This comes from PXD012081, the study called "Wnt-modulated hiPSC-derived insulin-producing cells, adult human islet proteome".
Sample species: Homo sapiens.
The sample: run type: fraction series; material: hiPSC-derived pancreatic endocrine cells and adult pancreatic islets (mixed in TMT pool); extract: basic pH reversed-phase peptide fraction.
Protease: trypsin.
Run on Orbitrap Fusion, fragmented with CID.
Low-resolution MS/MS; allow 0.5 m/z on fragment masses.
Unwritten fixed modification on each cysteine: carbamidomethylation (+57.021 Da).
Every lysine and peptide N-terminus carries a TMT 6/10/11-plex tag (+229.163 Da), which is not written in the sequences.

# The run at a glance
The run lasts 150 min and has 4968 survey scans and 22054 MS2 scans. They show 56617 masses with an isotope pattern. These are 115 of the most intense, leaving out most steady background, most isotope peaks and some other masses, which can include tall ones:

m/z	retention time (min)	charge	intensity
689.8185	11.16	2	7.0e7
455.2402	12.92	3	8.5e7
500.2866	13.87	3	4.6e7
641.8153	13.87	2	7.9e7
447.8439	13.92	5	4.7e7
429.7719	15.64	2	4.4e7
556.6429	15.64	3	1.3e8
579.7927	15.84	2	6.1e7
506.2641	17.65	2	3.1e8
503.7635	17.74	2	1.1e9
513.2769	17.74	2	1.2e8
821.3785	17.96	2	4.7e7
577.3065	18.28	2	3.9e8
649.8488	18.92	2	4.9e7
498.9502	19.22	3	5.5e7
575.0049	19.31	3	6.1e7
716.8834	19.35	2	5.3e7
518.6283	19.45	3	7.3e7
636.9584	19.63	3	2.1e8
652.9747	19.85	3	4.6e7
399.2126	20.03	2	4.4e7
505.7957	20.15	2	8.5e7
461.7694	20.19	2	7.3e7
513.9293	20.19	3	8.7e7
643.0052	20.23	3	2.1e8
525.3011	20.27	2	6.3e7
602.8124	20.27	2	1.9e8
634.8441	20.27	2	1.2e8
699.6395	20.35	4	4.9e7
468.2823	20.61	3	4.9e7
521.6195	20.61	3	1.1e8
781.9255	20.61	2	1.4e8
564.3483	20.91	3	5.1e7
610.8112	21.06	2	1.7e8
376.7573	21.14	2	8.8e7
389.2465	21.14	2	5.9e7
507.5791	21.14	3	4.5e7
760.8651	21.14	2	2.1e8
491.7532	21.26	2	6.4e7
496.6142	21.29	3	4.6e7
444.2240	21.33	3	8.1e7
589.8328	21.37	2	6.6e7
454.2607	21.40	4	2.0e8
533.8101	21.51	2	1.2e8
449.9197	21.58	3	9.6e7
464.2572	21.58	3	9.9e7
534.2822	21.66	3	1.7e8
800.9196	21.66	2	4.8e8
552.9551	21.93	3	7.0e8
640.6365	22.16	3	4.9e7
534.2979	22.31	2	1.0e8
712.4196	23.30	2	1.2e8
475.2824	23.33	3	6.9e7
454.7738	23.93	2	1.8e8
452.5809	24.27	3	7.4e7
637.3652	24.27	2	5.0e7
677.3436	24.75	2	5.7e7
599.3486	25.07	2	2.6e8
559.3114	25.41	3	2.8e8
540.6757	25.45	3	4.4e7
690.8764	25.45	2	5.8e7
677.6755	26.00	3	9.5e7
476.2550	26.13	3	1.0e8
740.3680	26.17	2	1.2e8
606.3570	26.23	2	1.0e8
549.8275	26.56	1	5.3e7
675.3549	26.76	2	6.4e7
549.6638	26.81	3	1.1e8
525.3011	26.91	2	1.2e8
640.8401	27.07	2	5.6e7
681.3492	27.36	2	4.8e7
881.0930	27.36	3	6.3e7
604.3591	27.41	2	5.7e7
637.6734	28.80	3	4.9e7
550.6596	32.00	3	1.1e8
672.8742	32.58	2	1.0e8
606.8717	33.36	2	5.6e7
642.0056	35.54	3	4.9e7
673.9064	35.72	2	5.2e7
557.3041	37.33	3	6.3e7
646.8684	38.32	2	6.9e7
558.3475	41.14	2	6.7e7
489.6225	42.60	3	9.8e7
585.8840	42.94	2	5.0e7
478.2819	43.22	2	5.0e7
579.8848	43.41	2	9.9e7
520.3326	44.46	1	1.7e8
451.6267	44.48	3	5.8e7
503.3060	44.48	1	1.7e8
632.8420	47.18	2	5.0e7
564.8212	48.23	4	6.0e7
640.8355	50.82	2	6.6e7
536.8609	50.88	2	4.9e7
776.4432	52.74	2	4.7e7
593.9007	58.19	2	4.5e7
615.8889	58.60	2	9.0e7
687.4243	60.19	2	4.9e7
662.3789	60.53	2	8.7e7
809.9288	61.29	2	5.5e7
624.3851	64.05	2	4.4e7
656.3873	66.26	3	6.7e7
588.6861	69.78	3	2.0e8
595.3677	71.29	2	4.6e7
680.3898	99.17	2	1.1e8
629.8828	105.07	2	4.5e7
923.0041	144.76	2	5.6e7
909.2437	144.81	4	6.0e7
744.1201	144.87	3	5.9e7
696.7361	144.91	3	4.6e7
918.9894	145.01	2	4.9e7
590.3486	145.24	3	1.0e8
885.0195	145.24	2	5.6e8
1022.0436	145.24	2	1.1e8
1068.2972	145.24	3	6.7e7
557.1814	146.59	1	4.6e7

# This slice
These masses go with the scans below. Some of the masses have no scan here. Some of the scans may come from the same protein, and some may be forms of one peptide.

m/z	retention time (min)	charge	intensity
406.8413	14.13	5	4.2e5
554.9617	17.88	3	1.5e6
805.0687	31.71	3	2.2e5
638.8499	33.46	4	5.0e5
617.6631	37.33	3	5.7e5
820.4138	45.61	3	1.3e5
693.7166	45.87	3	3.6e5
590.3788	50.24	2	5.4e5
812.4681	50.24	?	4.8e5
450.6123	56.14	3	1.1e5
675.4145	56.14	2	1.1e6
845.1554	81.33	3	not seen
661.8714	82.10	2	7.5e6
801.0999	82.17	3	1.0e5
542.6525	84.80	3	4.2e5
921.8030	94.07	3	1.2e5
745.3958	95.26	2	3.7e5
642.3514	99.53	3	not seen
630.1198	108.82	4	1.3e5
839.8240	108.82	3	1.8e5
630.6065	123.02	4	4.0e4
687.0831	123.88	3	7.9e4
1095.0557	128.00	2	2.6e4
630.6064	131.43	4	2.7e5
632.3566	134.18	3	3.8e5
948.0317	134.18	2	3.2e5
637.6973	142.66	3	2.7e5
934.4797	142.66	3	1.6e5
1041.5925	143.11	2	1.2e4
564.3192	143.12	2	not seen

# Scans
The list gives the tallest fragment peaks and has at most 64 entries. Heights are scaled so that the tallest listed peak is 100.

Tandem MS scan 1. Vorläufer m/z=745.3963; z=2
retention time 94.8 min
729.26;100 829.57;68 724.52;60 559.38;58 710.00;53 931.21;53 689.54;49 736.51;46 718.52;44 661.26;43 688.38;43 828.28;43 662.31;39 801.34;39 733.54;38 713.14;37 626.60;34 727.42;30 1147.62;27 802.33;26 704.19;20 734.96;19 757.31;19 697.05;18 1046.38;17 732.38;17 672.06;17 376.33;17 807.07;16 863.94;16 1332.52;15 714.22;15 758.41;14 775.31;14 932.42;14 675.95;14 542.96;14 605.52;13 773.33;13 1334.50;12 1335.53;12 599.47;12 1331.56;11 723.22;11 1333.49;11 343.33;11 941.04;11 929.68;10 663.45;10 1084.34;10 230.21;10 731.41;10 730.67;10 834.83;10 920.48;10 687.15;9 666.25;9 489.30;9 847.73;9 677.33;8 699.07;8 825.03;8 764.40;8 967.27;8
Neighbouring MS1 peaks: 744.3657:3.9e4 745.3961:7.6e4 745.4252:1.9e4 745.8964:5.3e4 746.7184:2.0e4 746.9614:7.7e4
Assigned peaks:
343.33	b1
559.38	b3
688.38	b4
689.54	y6
736.51	precursor-H2O(2+)
801.34	b5
931.21	y8
1046.38	y9
1147.62	y10
Sequence: LTDEIPWGSSR
Confidence: high
Protein: Signal-transducing adaptor protein 2 (STAP2, Q9UGK3)

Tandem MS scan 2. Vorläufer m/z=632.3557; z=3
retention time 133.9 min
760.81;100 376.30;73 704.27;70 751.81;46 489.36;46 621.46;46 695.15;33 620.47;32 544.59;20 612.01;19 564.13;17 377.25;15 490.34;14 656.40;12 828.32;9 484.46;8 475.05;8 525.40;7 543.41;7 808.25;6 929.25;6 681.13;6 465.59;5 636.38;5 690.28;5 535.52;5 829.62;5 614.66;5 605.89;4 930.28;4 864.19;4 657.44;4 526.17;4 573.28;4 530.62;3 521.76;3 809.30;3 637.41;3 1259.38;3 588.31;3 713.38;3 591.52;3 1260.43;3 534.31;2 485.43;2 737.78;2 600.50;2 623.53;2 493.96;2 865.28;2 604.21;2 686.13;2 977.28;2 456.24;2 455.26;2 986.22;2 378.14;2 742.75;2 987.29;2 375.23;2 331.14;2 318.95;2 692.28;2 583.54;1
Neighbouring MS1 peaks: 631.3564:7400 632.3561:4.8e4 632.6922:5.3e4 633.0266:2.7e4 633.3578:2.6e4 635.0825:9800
Assigned peaks:
376.30	y1
377.25	y1 isotope
489.36	y2
490.34	y2 isotope
493.96	b8(2+)
534.31	y8(2+)
543.41	b3
544.59	b9(2+)
564.13	b10-H2O(2+)
620.47	y10(2+)
621.46	b11-H2O(2+)
636.38	y3
656.40	b4
657.44	b4 isotope
695.15	b12-H2O(2+)
704.27	b12(2+)
713.38	b5
751.81	b13-H2O(2+) or y4
760.81	b13(2+)
828.32	b6
Sequence: EALLGDTGTGDFLK
Confidence: high
Protein: Acetyl-coenzyme A transporter 1 (SLC33A1, O00400)

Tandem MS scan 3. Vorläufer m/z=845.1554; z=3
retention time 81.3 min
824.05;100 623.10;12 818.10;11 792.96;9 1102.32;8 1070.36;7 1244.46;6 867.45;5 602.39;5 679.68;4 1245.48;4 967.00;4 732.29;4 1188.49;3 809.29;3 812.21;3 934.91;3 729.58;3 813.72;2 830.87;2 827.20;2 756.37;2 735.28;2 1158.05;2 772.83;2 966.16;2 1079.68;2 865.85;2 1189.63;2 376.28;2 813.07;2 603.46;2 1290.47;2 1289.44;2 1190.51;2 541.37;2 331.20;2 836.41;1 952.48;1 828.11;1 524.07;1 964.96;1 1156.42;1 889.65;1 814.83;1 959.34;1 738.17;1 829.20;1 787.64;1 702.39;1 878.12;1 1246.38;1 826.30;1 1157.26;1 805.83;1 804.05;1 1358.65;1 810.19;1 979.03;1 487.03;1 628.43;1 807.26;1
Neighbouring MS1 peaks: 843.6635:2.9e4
Assigned peaks:
602.39	y3
603.46	y3 isotope
623.10	y7(2+)
679.68	y8(2+)
756.37	b5
1102.32	y16(2+)
Sequence: TPLSQSM[Oxidation]SVLPTSKPEK
Confidence: high
Protein: Rab11 family-interacting protein 1 (RAB11FIP1, Q6WKZ4)

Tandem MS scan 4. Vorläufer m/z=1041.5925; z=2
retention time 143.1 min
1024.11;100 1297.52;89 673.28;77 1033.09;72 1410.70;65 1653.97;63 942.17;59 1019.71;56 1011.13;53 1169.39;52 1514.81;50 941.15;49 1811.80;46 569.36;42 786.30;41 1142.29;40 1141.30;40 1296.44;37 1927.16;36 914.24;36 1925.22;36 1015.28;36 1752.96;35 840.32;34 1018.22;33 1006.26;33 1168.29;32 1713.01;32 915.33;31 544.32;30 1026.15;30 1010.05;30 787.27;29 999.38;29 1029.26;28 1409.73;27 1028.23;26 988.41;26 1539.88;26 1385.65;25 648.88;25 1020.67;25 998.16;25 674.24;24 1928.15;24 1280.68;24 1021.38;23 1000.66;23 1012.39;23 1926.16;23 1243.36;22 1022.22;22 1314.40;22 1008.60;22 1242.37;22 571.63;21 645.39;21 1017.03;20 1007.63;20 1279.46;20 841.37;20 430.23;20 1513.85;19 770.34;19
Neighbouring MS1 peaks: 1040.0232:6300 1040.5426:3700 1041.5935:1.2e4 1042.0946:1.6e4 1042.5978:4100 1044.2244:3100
Assigned peaks:
430.23	b2
544.32	b3
569.36	y5
648.88	y12(2+)
673.28	b4
674.24	b4 isotope
786.30	b5
840.32	y8
841.37	y8 isotope
914.24	b6
941.15	y9
1028.23	b7
1141.30	b8
1168.29	y11
1242.37	b9
1279.46	y12-NH3
1296.44	y12
1409.73	y13
1513.85	b12
Sequence: TVNELQNLTAAEVVVPR
Confidence: high
Protein: Insulin-like growth factor 2 mRNA-binding protein 1 (IGF2BP1, Q9NZI8)

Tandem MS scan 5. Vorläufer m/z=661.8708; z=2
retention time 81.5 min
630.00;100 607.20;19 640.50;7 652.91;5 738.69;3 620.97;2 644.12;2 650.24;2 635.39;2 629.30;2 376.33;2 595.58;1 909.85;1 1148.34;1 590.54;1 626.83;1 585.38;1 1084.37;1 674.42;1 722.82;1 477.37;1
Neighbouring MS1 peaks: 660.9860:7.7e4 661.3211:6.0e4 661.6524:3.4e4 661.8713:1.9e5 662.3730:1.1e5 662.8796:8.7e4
Assigned peaks:
607.20	b3-H2O
652.91	precursor-H2O(2+)
738.69	b4
Sequence: TM[Oxidation]FLPLAER
Confidence: fairly high
Protein: N-alpha-acetyltransferase 25, NatB auxiliary subunit (NAA25, Q14CX7)

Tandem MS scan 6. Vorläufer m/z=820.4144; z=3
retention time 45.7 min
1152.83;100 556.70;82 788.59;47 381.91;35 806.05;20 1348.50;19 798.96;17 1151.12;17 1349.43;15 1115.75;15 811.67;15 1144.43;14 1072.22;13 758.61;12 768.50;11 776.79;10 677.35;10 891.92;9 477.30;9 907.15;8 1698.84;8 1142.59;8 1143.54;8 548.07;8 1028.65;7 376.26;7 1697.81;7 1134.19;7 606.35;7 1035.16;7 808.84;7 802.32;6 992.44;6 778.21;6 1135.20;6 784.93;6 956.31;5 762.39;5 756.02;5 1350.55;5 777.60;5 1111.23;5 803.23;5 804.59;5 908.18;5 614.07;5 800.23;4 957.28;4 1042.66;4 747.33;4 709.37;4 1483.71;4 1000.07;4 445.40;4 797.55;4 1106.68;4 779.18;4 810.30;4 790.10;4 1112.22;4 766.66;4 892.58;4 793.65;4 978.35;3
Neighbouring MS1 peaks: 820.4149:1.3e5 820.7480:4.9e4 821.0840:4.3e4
Assigned peaks:
381.91	y4(2+)
477.30	y2
548.07	b4
556.70	y7(2+)
606.35	y3
677.35	b5
762.39	y4
776.79	y11(2+)
778.21	b6
779.18	b6 isotope
891.92	y13(2+)
907.15	b7
908.18	b7 isotope
956.31	y14(2+)
1000.07	y15(2+)
1028.65	y16(2+)
1035.16	b8
1042.66	b17(2+)
1072.22	y17(2+)
1348.50	b11
1349.43	b11 isotope
1697.81	b14
1698.84	b14 isotope
Sequence: SSGSETEQVVDFSDRETK
Confidence: high
Protein: Histone acetyltransferase KAT7 (KAT7, O95251)

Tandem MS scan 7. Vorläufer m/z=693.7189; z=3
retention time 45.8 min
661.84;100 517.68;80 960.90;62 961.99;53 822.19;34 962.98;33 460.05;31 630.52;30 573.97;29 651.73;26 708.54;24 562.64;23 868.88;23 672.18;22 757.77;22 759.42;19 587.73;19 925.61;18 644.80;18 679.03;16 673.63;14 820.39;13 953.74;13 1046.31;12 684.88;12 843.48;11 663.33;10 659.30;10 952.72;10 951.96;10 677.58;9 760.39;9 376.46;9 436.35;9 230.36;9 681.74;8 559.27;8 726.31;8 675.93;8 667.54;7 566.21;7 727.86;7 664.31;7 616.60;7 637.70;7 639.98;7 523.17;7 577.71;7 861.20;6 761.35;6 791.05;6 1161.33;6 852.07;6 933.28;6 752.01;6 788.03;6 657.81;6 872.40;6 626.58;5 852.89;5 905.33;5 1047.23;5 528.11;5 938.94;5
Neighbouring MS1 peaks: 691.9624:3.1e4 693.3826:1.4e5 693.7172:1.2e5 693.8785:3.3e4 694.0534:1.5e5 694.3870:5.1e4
Assigned peaks:
376.46	y1
460.05	b4(2+)
517.68	b5(2+)
573.97	b6(2+)
630.52	b7(2+)
759.42	b9(2+)
788.03	b10(2+)
820.39	y5
843.48	b11-H2O(2+)
861.20	y11(2+)
Sequence: EKSDDILEEGEK
Confidence: high
Protein: tRNA (guanine(27)-N(2))-dimethyltransferase (TRMT1L, Q7Z2T5)

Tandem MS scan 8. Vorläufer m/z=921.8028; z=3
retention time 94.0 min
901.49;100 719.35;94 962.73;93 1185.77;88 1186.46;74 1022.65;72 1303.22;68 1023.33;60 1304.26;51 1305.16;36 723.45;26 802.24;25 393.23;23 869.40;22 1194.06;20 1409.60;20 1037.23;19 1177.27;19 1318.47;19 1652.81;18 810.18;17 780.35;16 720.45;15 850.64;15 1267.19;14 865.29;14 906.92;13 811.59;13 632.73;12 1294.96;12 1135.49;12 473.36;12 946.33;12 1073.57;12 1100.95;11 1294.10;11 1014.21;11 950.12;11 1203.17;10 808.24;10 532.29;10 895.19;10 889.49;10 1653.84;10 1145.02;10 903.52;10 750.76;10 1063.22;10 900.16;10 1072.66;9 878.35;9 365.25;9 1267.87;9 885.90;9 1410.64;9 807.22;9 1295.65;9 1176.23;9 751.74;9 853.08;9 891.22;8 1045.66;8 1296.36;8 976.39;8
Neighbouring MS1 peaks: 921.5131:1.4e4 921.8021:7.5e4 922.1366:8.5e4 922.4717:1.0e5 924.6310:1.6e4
Assigned peaks:
365.25	a1
393.23	b1
719.35	y7
720.45	y7 isotope
723.45	b10(2+)
901.49	b14(2+)
962.73	y10
1014.21	b17-H2O(2+)
1022.65	b17(2+)
1100.95	b19(2+)
1135.49	b20-H2O(2+)
1145.02	b20(2+)
1186.46	y23(2+)
1194.06	b21(2+)
1318.47	y14
Sequence: YPECGNLLLRPSGDGADGVSVTTR
Confidence: high
Protein: Signal-transducing adaptor protein 2 (STAP2, Q9UGK3)

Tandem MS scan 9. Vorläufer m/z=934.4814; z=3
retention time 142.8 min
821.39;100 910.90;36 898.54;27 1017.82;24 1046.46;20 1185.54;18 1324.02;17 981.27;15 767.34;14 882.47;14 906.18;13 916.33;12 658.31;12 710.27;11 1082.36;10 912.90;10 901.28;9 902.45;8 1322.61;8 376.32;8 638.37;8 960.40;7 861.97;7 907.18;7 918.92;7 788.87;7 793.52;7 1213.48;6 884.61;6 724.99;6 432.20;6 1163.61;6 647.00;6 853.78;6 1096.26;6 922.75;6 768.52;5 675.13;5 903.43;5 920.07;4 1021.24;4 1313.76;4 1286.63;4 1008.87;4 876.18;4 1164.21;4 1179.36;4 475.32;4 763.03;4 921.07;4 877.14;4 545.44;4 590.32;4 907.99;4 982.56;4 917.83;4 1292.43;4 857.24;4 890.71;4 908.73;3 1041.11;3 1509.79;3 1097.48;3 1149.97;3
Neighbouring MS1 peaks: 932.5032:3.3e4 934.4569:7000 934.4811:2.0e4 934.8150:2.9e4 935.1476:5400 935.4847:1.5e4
Assigned peaks:
376.32	y1
432.20	b2
475.32	y2
590.32	b8(2+)
638.37	y3
710.27	b4
724.99	b11(2+)
767.34	y4
768.52	y4 isotope
788.87	b12(2+)
882.47	y5
910.90	b14(2+)
960.40	b15(2+)
981.27	y6
1017.82	b16(2+)
1046.46	y16(2+)
1082.36	b17(2+)
1164.21	b18(2+)
1185.54	y18(2+)
1213.48	b19(2+)
1509.79	y11
Sequence: SDYDREALLGVQEDVDEYVK
Confidence: high
Protein: Reticulocalbin-2 (RCN2, Q14257)

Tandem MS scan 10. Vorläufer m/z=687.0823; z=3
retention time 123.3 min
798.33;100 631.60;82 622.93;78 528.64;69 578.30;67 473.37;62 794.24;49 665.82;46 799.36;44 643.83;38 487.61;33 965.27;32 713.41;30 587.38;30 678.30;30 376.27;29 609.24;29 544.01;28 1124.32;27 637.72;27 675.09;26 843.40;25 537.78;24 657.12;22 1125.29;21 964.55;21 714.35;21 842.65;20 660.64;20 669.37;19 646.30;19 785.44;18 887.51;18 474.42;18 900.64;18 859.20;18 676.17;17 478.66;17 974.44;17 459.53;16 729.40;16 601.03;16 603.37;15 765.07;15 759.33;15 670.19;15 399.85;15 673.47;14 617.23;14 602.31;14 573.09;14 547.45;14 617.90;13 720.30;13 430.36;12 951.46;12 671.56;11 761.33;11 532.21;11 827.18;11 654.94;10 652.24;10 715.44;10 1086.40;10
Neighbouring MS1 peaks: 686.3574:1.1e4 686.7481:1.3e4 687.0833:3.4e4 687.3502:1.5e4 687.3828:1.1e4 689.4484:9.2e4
Assigned peaks:
376.27	y1
399.85	y5(2+)
473.37	y2
474.42	y2 isotope
487.61	y11(3+)
602.31	y3
631.60	b10(2+)
713.41	b5
729.40	b12(2+)
794.24	b13(2+)
798.33	y5
799.36	y5 isotope
842.65	b14(2+)
859.20	y14(2+)
Sequence: LISGLPSLNHPVEPK
Confidence: high
Protein: N-alpha-acetyltransferase 25, NatB auxiliary subunit (NAA25, Q14CX7)

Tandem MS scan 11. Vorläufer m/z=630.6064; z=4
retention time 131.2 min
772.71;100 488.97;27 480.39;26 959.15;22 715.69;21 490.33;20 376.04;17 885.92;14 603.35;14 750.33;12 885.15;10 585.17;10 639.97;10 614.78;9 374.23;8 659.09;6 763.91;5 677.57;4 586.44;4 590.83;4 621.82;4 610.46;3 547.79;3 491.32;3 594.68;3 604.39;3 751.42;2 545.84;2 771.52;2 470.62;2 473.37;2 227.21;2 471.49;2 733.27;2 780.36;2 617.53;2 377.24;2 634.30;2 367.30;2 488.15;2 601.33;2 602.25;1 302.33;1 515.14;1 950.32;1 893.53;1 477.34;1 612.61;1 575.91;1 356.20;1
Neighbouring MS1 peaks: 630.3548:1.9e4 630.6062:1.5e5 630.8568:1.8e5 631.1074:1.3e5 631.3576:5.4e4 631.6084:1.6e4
Assigned peaks:
376.04	y1
377.24	y1 isotope
480.39	b4(2+)
488.97	b2 or y6(2+)
490.33	y2
491.32	y2 isotope
545.84	y7(2+)
585.17	b3-NH3 or y3-H2O
603.35	y3
604.39	y3 isotope
639.97	y12(3+)
659.09	b7(2+)
715.69	b8(2+)
750.33	y4
751.42	y4 isotope
772.71	b9(2+)
885.92	b11(2+)
Sequence: MQLKPMEINPEM[Oxidation]LNK
Confidence: medium
Next best: M[Oxidation]QLKPMEINPEMLNK, very low
The peaks do not settle the modification site.
Protein: Ubiquitin carboxyl-terminal hydrolase isozyme L1 (UCHL1, P09936)

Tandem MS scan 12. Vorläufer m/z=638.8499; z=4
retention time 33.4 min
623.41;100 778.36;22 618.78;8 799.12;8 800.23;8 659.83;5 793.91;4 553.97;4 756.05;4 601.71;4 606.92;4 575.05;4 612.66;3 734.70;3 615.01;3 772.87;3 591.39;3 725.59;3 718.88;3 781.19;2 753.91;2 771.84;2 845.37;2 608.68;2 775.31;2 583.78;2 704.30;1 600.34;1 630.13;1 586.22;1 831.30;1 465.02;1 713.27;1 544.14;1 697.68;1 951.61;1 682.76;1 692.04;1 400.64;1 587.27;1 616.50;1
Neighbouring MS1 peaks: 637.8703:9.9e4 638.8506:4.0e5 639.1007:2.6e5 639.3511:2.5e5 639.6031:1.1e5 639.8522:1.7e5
Assigned peaks:
553.97	b5(2+)
618.78	b6(2+)
781.19	y11(2+)
Sequence: KM[Oxidation]EENEKELAACQLR
Confidence: high
Protein: Kinesin-1 heavy chain (KIF5B, P33176)

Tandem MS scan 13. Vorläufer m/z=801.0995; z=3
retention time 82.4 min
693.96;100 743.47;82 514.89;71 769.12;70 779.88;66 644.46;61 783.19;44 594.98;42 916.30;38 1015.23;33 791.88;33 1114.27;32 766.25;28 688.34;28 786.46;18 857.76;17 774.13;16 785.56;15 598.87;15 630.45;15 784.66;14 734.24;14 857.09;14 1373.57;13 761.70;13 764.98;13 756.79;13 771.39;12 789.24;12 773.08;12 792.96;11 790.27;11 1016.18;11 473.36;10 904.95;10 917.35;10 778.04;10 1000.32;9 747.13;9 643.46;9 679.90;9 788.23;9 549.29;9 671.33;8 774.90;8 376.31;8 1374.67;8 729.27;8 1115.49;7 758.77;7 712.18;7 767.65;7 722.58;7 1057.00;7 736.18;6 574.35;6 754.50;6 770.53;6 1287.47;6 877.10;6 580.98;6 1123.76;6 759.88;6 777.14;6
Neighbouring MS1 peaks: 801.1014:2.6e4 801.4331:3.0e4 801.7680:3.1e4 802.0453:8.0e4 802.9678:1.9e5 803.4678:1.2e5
Assigned peaks:
473.36	y4
514.89	b7(2+)
574.35	y5
594.98	b8(2+)
644.46	b9(2+)
688.34	y6
693.96	b10(2+)
734.24	b11-H2O(2+)
743.47	b11(2+)
771.39	y14-H2O(2+)
857.76	b13(2+)
916.30	y8
917.35	y8 isotope
1000.32	b16(2+) or a7
1015.23	y9
1016.18	y9 isotope
1057.00	b17(2+)
1114.27	b18(2+) or y10
1287.47	b9
1373.57	y12
1374.67	y12 isotope
Sequence: RLTQNADCVVVLDNTALNR
Confidence: high
Protein: Tubulin gamma-1 chain (TUBG1, P23258) (or a close relative)

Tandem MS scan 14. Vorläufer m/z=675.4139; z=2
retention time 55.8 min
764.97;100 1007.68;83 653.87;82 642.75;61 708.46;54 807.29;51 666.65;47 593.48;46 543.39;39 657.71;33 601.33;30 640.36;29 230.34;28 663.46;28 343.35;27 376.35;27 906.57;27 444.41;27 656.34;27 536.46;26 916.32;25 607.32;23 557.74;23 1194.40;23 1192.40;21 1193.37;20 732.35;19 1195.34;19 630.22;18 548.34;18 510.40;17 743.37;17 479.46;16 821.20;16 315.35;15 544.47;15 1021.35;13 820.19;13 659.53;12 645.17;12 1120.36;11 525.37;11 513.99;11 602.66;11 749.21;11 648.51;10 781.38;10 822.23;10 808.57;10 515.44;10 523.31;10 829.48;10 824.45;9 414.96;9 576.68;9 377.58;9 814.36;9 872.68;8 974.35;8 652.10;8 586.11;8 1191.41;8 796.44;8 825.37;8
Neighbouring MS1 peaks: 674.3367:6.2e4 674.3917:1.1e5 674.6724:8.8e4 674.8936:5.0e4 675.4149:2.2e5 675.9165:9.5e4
Assigned peaks:
315.35	a1
343.35	b1
376.35	y1
444.41	b2
515.44	a3
525.37	b3-H2O
536.46	y2
543.39	b3
544.47	b3 isotope
607.32	y3
666.65	precursor-H2O(2+)
708.46	y4
796.44	b6-H2O
906.57	y6
1007.68	y7
Sequence: ITVVTACK
Confidence: high
Protein: Sclerostin domain-containing protein 1 (SOSTDC1, Q6X4U4)

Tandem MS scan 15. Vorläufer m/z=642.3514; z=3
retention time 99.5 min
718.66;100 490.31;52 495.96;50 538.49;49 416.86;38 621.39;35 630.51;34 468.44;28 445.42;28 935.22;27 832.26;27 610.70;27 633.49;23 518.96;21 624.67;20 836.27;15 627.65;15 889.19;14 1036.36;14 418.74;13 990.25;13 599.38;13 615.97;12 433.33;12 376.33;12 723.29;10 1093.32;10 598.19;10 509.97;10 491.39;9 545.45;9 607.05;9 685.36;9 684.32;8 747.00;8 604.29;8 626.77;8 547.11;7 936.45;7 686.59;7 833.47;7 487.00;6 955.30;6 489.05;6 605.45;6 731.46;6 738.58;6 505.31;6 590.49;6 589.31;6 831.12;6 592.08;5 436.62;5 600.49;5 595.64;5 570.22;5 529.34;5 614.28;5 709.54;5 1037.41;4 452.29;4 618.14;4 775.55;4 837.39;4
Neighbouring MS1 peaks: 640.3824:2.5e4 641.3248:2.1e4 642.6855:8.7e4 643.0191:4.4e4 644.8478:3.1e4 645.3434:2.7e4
Assigned peaks:
376.33	y1
416.86	y6(2+)
418.74	b5(2+)
433.33	y2
445.42	y7(2+)
490.31	y3
491.39	y3 isotope
495.96	y8(2+)
518.96	b7(2+)
538.49	b8-H2O(2+)
545.45	y9(2+)
547.11	b8(2+)
595.64	b9(2+)
621.39	y4
718.66	b11(2+)
723.29	b4
731.46	y12(2+)
747.00	b12(2+)
832.26	y6
836.27	b5
837.39	b5 isotope
889.19	y7
935.22	b6
990.25	y8
1036.36	b7
1037.41	b7 isotope
1093.32	b8
Sequence: AYCVLVTGPNMGGK
Confidence: high
Protein: DNA mismatch repair protein Msh6 (MSH6, P52701)

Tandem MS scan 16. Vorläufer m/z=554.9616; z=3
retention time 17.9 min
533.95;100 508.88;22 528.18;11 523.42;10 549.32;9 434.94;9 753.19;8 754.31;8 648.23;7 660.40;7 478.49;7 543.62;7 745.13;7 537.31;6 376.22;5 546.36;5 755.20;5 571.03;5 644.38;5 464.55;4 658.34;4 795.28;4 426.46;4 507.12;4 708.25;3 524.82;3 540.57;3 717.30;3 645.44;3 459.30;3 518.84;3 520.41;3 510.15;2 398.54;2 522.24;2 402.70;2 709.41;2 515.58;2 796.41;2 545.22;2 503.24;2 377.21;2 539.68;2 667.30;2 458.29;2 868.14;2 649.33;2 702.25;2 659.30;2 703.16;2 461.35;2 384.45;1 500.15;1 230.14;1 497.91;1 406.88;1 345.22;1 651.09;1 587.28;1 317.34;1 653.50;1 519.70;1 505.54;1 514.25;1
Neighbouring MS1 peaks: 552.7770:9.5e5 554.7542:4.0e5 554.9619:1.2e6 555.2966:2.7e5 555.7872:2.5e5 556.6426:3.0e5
Assigned peaks:
376.22	y1
434.94	y5(2+)
503.24	y6(2+)
523.42	y2
549.32	precursor-H2O(3+)
644.38	b9(2+)
658.34	b4
659.30	b4 isotope
708.25	y4
795.28	b5
796.41	b5 isotope
Sequence: VEVTHCGQM[Oxidation]K
Confidence: high
Protein: Protein argonaute-4 (AGO4, Q9HCK5) (or a close relative)

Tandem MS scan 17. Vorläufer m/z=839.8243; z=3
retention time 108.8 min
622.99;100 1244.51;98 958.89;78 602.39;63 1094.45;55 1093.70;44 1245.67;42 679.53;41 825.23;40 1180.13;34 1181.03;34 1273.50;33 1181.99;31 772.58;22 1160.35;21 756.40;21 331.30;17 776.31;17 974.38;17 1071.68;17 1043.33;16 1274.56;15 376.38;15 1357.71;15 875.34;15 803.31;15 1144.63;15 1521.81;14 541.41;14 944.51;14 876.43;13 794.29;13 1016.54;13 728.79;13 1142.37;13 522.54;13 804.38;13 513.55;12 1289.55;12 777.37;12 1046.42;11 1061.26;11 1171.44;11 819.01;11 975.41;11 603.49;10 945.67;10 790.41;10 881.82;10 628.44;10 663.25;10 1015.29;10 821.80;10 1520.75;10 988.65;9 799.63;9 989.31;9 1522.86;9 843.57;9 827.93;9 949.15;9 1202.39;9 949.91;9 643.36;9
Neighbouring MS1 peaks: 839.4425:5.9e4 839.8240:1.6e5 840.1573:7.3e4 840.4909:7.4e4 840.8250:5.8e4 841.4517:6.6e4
Relative to scan 3, this peptide measures about 15.99 Da lighter. The peaks in common include scan 3's b5, y3, y7(2+) and y8(2+). Moved by the same mass, divided by the ion's charge: that scan's y16(2+) to 1094.45.
Assigned peaks:
376.38	y1
541.41	b3
602.39	y3
603.49	y3 isotope
622.99	y7(2+)
628.44	b4 or b10-H2O(2+)
679.53	y8(2+)
728.79	y9(2+)
756.40	b5
772.58	y10(2+)
825.23	b6-H2O
881.82	y12(2+)
958.89	b14(2+)
974.38	b7
975.41	b7 isotope
989.31	y14(2+)
1046.42	y5
1061.26	b8
1071.68	b16(2+)
1094.45	y16(2+)
1160.35	b9
1244.51	y7
1245.67	y7 isotope
1273.50	b10
1274.56	b10 isotope
1357.71	y8
Sequence: TPLSQSMSVLPTSKPEK
Confidence: high
Protein: Rab11 family-interacting protein 1 (RAB11FIP1, Q6WKZ4)

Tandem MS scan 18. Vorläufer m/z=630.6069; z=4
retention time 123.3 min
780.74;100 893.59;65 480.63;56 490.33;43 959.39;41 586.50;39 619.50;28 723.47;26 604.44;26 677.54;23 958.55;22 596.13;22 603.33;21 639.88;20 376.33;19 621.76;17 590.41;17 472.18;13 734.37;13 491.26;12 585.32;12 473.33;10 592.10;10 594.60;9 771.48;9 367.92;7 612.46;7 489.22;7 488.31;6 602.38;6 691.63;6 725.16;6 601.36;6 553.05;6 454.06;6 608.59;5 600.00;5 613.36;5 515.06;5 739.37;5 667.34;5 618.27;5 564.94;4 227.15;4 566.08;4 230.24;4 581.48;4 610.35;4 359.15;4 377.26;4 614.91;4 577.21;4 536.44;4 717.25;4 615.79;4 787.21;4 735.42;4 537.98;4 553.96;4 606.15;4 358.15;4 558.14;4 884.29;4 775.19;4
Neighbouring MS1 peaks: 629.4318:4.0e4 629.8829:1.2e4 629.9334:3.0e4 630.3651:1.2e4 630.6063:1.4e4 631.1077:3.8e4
Assigned peaks:
376.33	y1
480.63	y6(2+)
490.33	y2
491.26	y2 isotope
537.98	y7(2+)
585.32	y3-H2O or y8-H2O(2+)
590.41	a3
594.60	y8(2+)
603.33	y3
618.27	b3
723.47	b8(2+)
734.37	y4
735.42	y4 isotope
771.48	b9-H2O(2+)
780.74	b9(2+)
893.59	b11(2+)
958.55	b4-NH3
959.39	b12(2+)
Sequence: M[Oxidation]QLKPMEINPEMLNK
Confidence: high
Protein: Ubiquitin carboxyl-terminal hydrolase isozyme L1 (UCHL1, P09936)

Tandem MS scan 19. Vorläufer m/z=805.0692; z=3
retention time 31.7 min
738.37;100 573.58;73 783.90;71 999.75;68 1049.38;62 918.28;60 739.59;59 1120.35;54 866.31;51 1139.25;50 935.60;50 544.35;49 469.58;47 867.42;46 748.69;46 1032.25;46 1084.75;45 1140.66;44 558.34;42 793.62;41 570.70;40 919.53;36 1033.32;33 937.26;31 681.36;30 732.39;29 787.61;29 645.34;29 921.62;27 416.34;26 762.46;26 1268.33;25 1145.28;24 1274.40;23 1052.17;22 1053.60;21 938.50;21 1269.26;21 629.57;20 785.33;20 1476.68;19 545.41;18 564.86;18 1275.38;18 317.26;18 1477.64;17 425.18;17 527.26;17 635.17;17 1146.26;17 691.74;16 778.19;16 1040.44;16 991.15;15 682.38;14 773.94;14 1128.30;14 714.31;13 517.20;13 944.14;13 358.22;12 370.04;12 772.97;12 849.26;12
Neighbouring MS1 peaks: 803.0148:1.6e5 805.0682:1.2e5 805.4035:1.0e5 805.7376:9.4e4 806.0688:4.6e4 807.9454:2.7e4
Assigned peaks:
317.26	y3
358.22	b1
416.34	y4
527.26	y5-NH3 or y10(2+)
544.35	y5
545.41	y5 isotope
558.34	b3
570.70	y11(2+)
635.17	y12(2+)
645.34	b4
681.36	y6 or b11(2+)
691.74	y13(2+)
714.31	b5-H2O
732.39	b5
738.37	y7
748.69	y14(2+)
785.33	b6-H2O
849.26	y8-NH3
866.31	y8
918.28	b7
935.60	b16(2+)
937.26	y9
999.75	b17(2+)
1032.25	b8
1033.32	b8 isotope
1049.38	b18(2+)
1084.75	b19(2+)
1120.35	b20(2+)
1139.25	y11
1145.28	b9
1146.26	b9 isotope
1268.33	y12
1269.26	y12 isotope
1274.40	b10
1275.38	b10 isotope
1476.68	b12
1477.64	b12 isotope
Sequence: QSLSSADNLESDAQGHQVAAR
Confidence: high
Protein: Brefeldin A-inhibited guanine nucleotide-exchange protein 2 (ARFGEF2, Q9Y6D5)

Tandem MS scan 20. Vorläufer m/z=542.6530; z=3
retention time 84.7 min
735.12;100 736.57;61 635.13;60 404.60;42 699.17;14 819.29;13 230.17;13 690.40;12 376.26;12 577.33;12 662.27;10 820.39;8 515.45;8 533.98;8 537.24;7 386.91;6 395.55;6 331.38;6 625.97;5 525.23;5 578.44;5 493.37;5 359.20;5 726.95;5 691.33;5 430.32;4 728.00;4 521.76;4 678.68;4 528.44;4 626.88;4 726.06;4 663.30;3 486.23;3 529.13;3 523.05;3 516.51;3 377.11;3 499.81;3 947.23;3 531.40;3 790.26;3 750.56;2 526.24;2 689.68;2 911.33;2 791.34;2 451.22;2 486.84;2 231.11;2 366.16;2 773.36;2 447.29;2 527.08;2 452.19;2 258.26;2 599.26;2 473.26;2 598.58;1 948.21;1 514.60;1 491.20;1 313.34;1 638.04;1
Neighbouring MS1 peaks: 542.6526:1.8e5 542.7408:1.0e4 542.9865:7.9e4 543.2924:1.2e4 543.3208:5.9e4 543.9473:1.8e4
Assigned peaks:
376.26	y1
377.11	y1 isotope
404.60	y4(2+)
430.32	b2
525.23	y6(2+)
577.33	b3
578.44	b3 isotope
690.40	b4
691.33	b4 isotope
819.29	b5
820.39	b5 isotope
Sequence: EAFLEQFRK
Confidence: high
Protein: Tubulin gamma-1 chain (TUBG1, P23258)

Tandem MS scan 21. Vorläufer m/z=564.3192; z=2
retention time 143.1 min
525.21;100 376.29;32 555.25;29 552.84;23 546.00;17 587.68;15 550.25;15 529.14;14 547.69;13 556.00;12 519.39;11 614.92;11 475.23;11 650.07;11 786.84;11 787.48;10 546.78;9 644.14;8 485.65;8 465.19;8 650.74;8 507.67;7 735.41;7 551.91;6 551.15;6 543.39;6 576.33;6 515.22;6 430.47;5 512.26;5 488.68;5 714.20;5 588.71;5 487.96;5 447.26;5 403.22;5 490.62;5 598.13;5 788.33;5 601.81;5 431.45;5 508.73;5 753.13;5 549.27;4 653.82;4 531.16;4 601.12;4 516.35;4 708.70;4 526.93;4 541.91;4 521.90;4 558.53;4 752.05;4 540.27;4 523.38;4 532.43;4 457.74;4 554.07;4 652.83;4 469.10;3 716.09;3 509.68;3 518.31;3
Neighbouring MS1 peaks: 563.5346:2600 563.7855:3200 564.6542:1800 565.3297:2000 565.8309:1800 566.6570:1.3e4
Assigned peaks: no ion series assigned
Sequence: no reliable match

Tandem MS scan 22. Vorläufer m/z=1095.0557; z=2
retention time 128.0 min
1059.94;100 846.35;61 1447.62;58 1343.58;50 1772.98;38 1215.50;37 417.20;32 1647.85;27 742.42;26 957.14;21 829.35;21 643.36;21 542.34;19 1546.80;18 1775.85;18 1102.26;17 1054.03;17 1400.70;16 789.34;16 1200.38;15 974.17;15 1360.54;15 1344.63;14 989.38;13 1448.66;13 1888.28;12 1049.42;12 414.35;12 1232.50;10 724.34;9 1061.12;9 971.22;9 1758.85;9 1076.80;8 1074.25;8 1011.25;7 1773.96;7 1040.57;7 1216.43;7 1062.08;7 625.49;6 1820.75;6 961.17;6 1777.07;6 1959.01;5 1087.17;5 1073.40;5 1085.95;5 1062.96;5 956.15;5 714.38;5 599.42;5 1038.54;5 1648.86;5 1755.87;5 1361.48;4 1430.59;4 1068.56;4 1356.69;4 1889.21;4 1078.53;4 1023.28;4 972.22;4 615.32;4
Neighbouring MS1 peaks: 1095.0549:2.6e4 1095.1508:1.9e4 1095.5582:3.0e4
Assigned peaks:
414.35	b2
417.20	y4
542.34	b3
615.32	a4
625.49	b4-H2O
643.36	b4
714.38	a5
724.34	b5-H2O or y13(2+)
742.42	b5
789.34	y7
829.35	b6 or y8-NH3
846.35	y8
974.17	y9
989.38	b7
1085.95	precursor-H2O(2+)
1200.38	y11
1215.50	b9
1216.43	b9 isotope
1343.58	b10
1344.63	b10 isotope
1360.54	y12
1361.48	y12 isotope
1400.70	b11
1430.59	y13-NH3
1447.62	y13
1448.66	y13 isotope
1546.80	y14
1647.85	y15
1648.86	y15 isotope
1755.87	b14-NH3
1758.85	y16-NH3
1772.98	b14
1773.96	b14 isotope
1775.85	y16
Sequence: AIQTVSCLLQGPCDAGNR
Confidence: high
Protein: Protein unc-45 homolog A (UNC45A, Q9H3U1)

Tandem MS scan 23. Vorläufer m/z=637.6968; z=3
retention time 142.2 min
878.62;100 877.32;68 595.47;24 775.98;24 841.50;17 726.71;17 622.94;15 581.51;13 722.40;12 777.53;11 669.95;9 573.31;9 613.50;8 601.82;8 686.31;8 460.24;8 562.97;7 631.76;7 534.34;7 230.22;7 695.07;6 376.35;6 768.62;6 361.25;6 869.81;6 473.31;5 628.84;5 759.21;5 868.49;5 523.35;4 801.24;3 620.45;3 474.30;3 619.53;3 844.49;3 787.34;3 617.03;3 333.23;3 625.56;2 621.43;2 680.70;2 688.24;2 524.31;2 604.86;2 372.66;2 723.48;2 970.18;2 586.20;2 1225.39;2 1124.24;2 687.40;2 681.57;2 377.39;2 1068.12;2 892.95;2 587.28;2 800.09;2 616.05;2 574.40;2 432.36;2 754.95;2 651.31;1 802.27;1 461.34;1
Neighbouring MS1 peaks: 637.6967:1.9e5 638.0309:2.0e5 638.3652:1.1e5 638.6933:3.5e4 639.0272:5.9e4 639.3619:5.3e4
Assigned peaks:
333.23	a1
361.25	b1
376.35	y1
377.39	y1 isotope
460.24	b2
461.34	b2 isotope
523.35	y2
534.34	y7(2+)
562.97	y8(2+)
573.31	b3
574.40	b3 isotope
595.47	b9(2+)
613.50	y9(2+)
669.95	y10(2+)
695.07	b11(2+)
722.40	y4
723.48	y4 isotope
726.71	y11(2+)
768.62	b12(2+)
775.98	y12(2+)
787.34	b5
844.49	b6
Sequence: MVIITGPPEAQFK and a sodium ion in place of a proton (+21.982 Da), position not fixed by the fragments
Confidence: fairly high
Protein: Insulin-like growth factor 2 mRNA-binding protein 1 (IGF2BP1, Q9NZI8) (or a close relative)

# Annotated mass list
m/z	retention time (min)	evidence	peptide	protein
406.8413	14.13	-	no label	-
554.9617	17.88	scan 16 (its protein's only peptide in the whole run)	VEVTHCGQM[Oxidation]K	AGO4 (or a close relative) (rests on one peptide)
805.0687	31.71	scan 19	QSLSSADNLESDAQGHQVAAR	ARFGEF2
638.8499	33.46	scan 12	KM[Oxidation]EENEKELAACQLR	KIF5B
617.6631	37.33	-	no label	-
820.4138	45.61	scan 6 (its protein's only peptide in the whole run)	SSGSETEQVVDFSDRETK	KAT7 (rests on one peptide)
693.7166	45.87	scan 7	EKSDDILEEGEK	TRMT1L
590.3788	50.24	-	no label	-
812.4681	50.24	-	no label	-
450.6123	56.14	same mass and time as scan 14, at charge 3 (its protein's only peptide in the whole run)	ITVVTACK	SOSTDC1 (rests on one peptide)
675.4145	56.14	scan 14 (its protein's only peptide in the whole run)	ITVVTACK	SOSTDC1 (rests on one peptide)
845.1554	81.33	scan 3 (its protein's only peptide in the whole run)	TPLSQSM[Oxidation]SVLPTSKPEK	RAB11FIP1 (rests on one peptide)
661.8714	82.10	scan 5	TM[Oxidation]FLPLAER	NAA25
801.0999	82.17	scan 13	RLTQNADCVVVLDNTALNR	TUBG1 (or a close relative)
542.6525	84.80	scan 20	EAFLEQFRK	TUBG1
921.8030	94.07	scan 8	YPECGNLLLRPSGDGADGVSVTTR	STAP2
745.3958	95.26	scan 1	LTDEIPWGSSR	STAP2
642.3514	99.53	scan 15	AYCVLVTGPNMGGK	MSH6
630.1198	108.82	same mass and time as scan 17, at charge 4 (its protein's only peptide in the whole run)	TPLSQSMSVLPTSKPEK	RAB11FIP1 (rests on one peptide)
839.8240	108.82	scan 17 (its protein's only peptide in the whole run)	TPLSQSMSVLPTSKPEK	RAB11FIP1 (rests on one peptide)
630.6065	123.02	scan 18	M[Oxidation]QLKPMEINPEMLNK	UCHL1
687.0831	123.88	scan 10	LISGLPSLNHPVEPK	NAA25
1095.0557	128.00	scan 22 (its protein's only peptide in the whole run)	AIQTVSCLLQGPCDAGNR	UNC45A (rests on one peptide)
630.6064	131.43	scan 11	MQLKPMEINPEM[Oxidation]LNK (site uncertain)	UCHL1
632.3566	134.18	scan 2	EALLGDTGTGDFLK	SLC33A1
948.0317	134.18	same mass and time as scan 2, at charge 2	EALLGDTGTGDFLK	SLC33A1
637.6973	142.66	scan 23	MVIITGPPEAQFK + a sodium ion in place of a proton (+21.982 Da) (site open)	IGF2BP1 (or a close relative)
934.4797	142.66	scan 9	SDYDREALLGVQEDVDEYVK	RCN2
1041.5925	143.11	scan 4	TVNELQNLTAAEVVVPR	IGF2BP1
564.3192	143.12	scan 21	no label	-

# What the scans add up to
- Scans 1 and 8: 2 peptides of Signal-transducing adaptor protein 2 (STAP2, Q9UGK3). These scans cover residues 71-81 and 169-192 of its 403 residues.
- Scans 4 and 23: 2 peptides of Insulin-like growth factor 2 mRNA-binding protein 1 (IGF2BP1, Q9NZI8). These scans cover residues 453-465 and 509-525 of its 577 residues. 1 of the peptides could also come from a close relative.
- Scans 5 and 10: 2 peptides of N-alpha-acetyltransferase 25, NatB auxiliary subunit (NAA25, Q14CX7). These scans cover residues 171-179 and 696-710 of its 972 residues.
- Scans 13 and 20: 2 peptides of Tubulin gamma-1 chain (TUBG1, P23258). These scans cover residues 194-212 and 402-410 of its 451 residues. 1 of the peptides could also come from a close relative.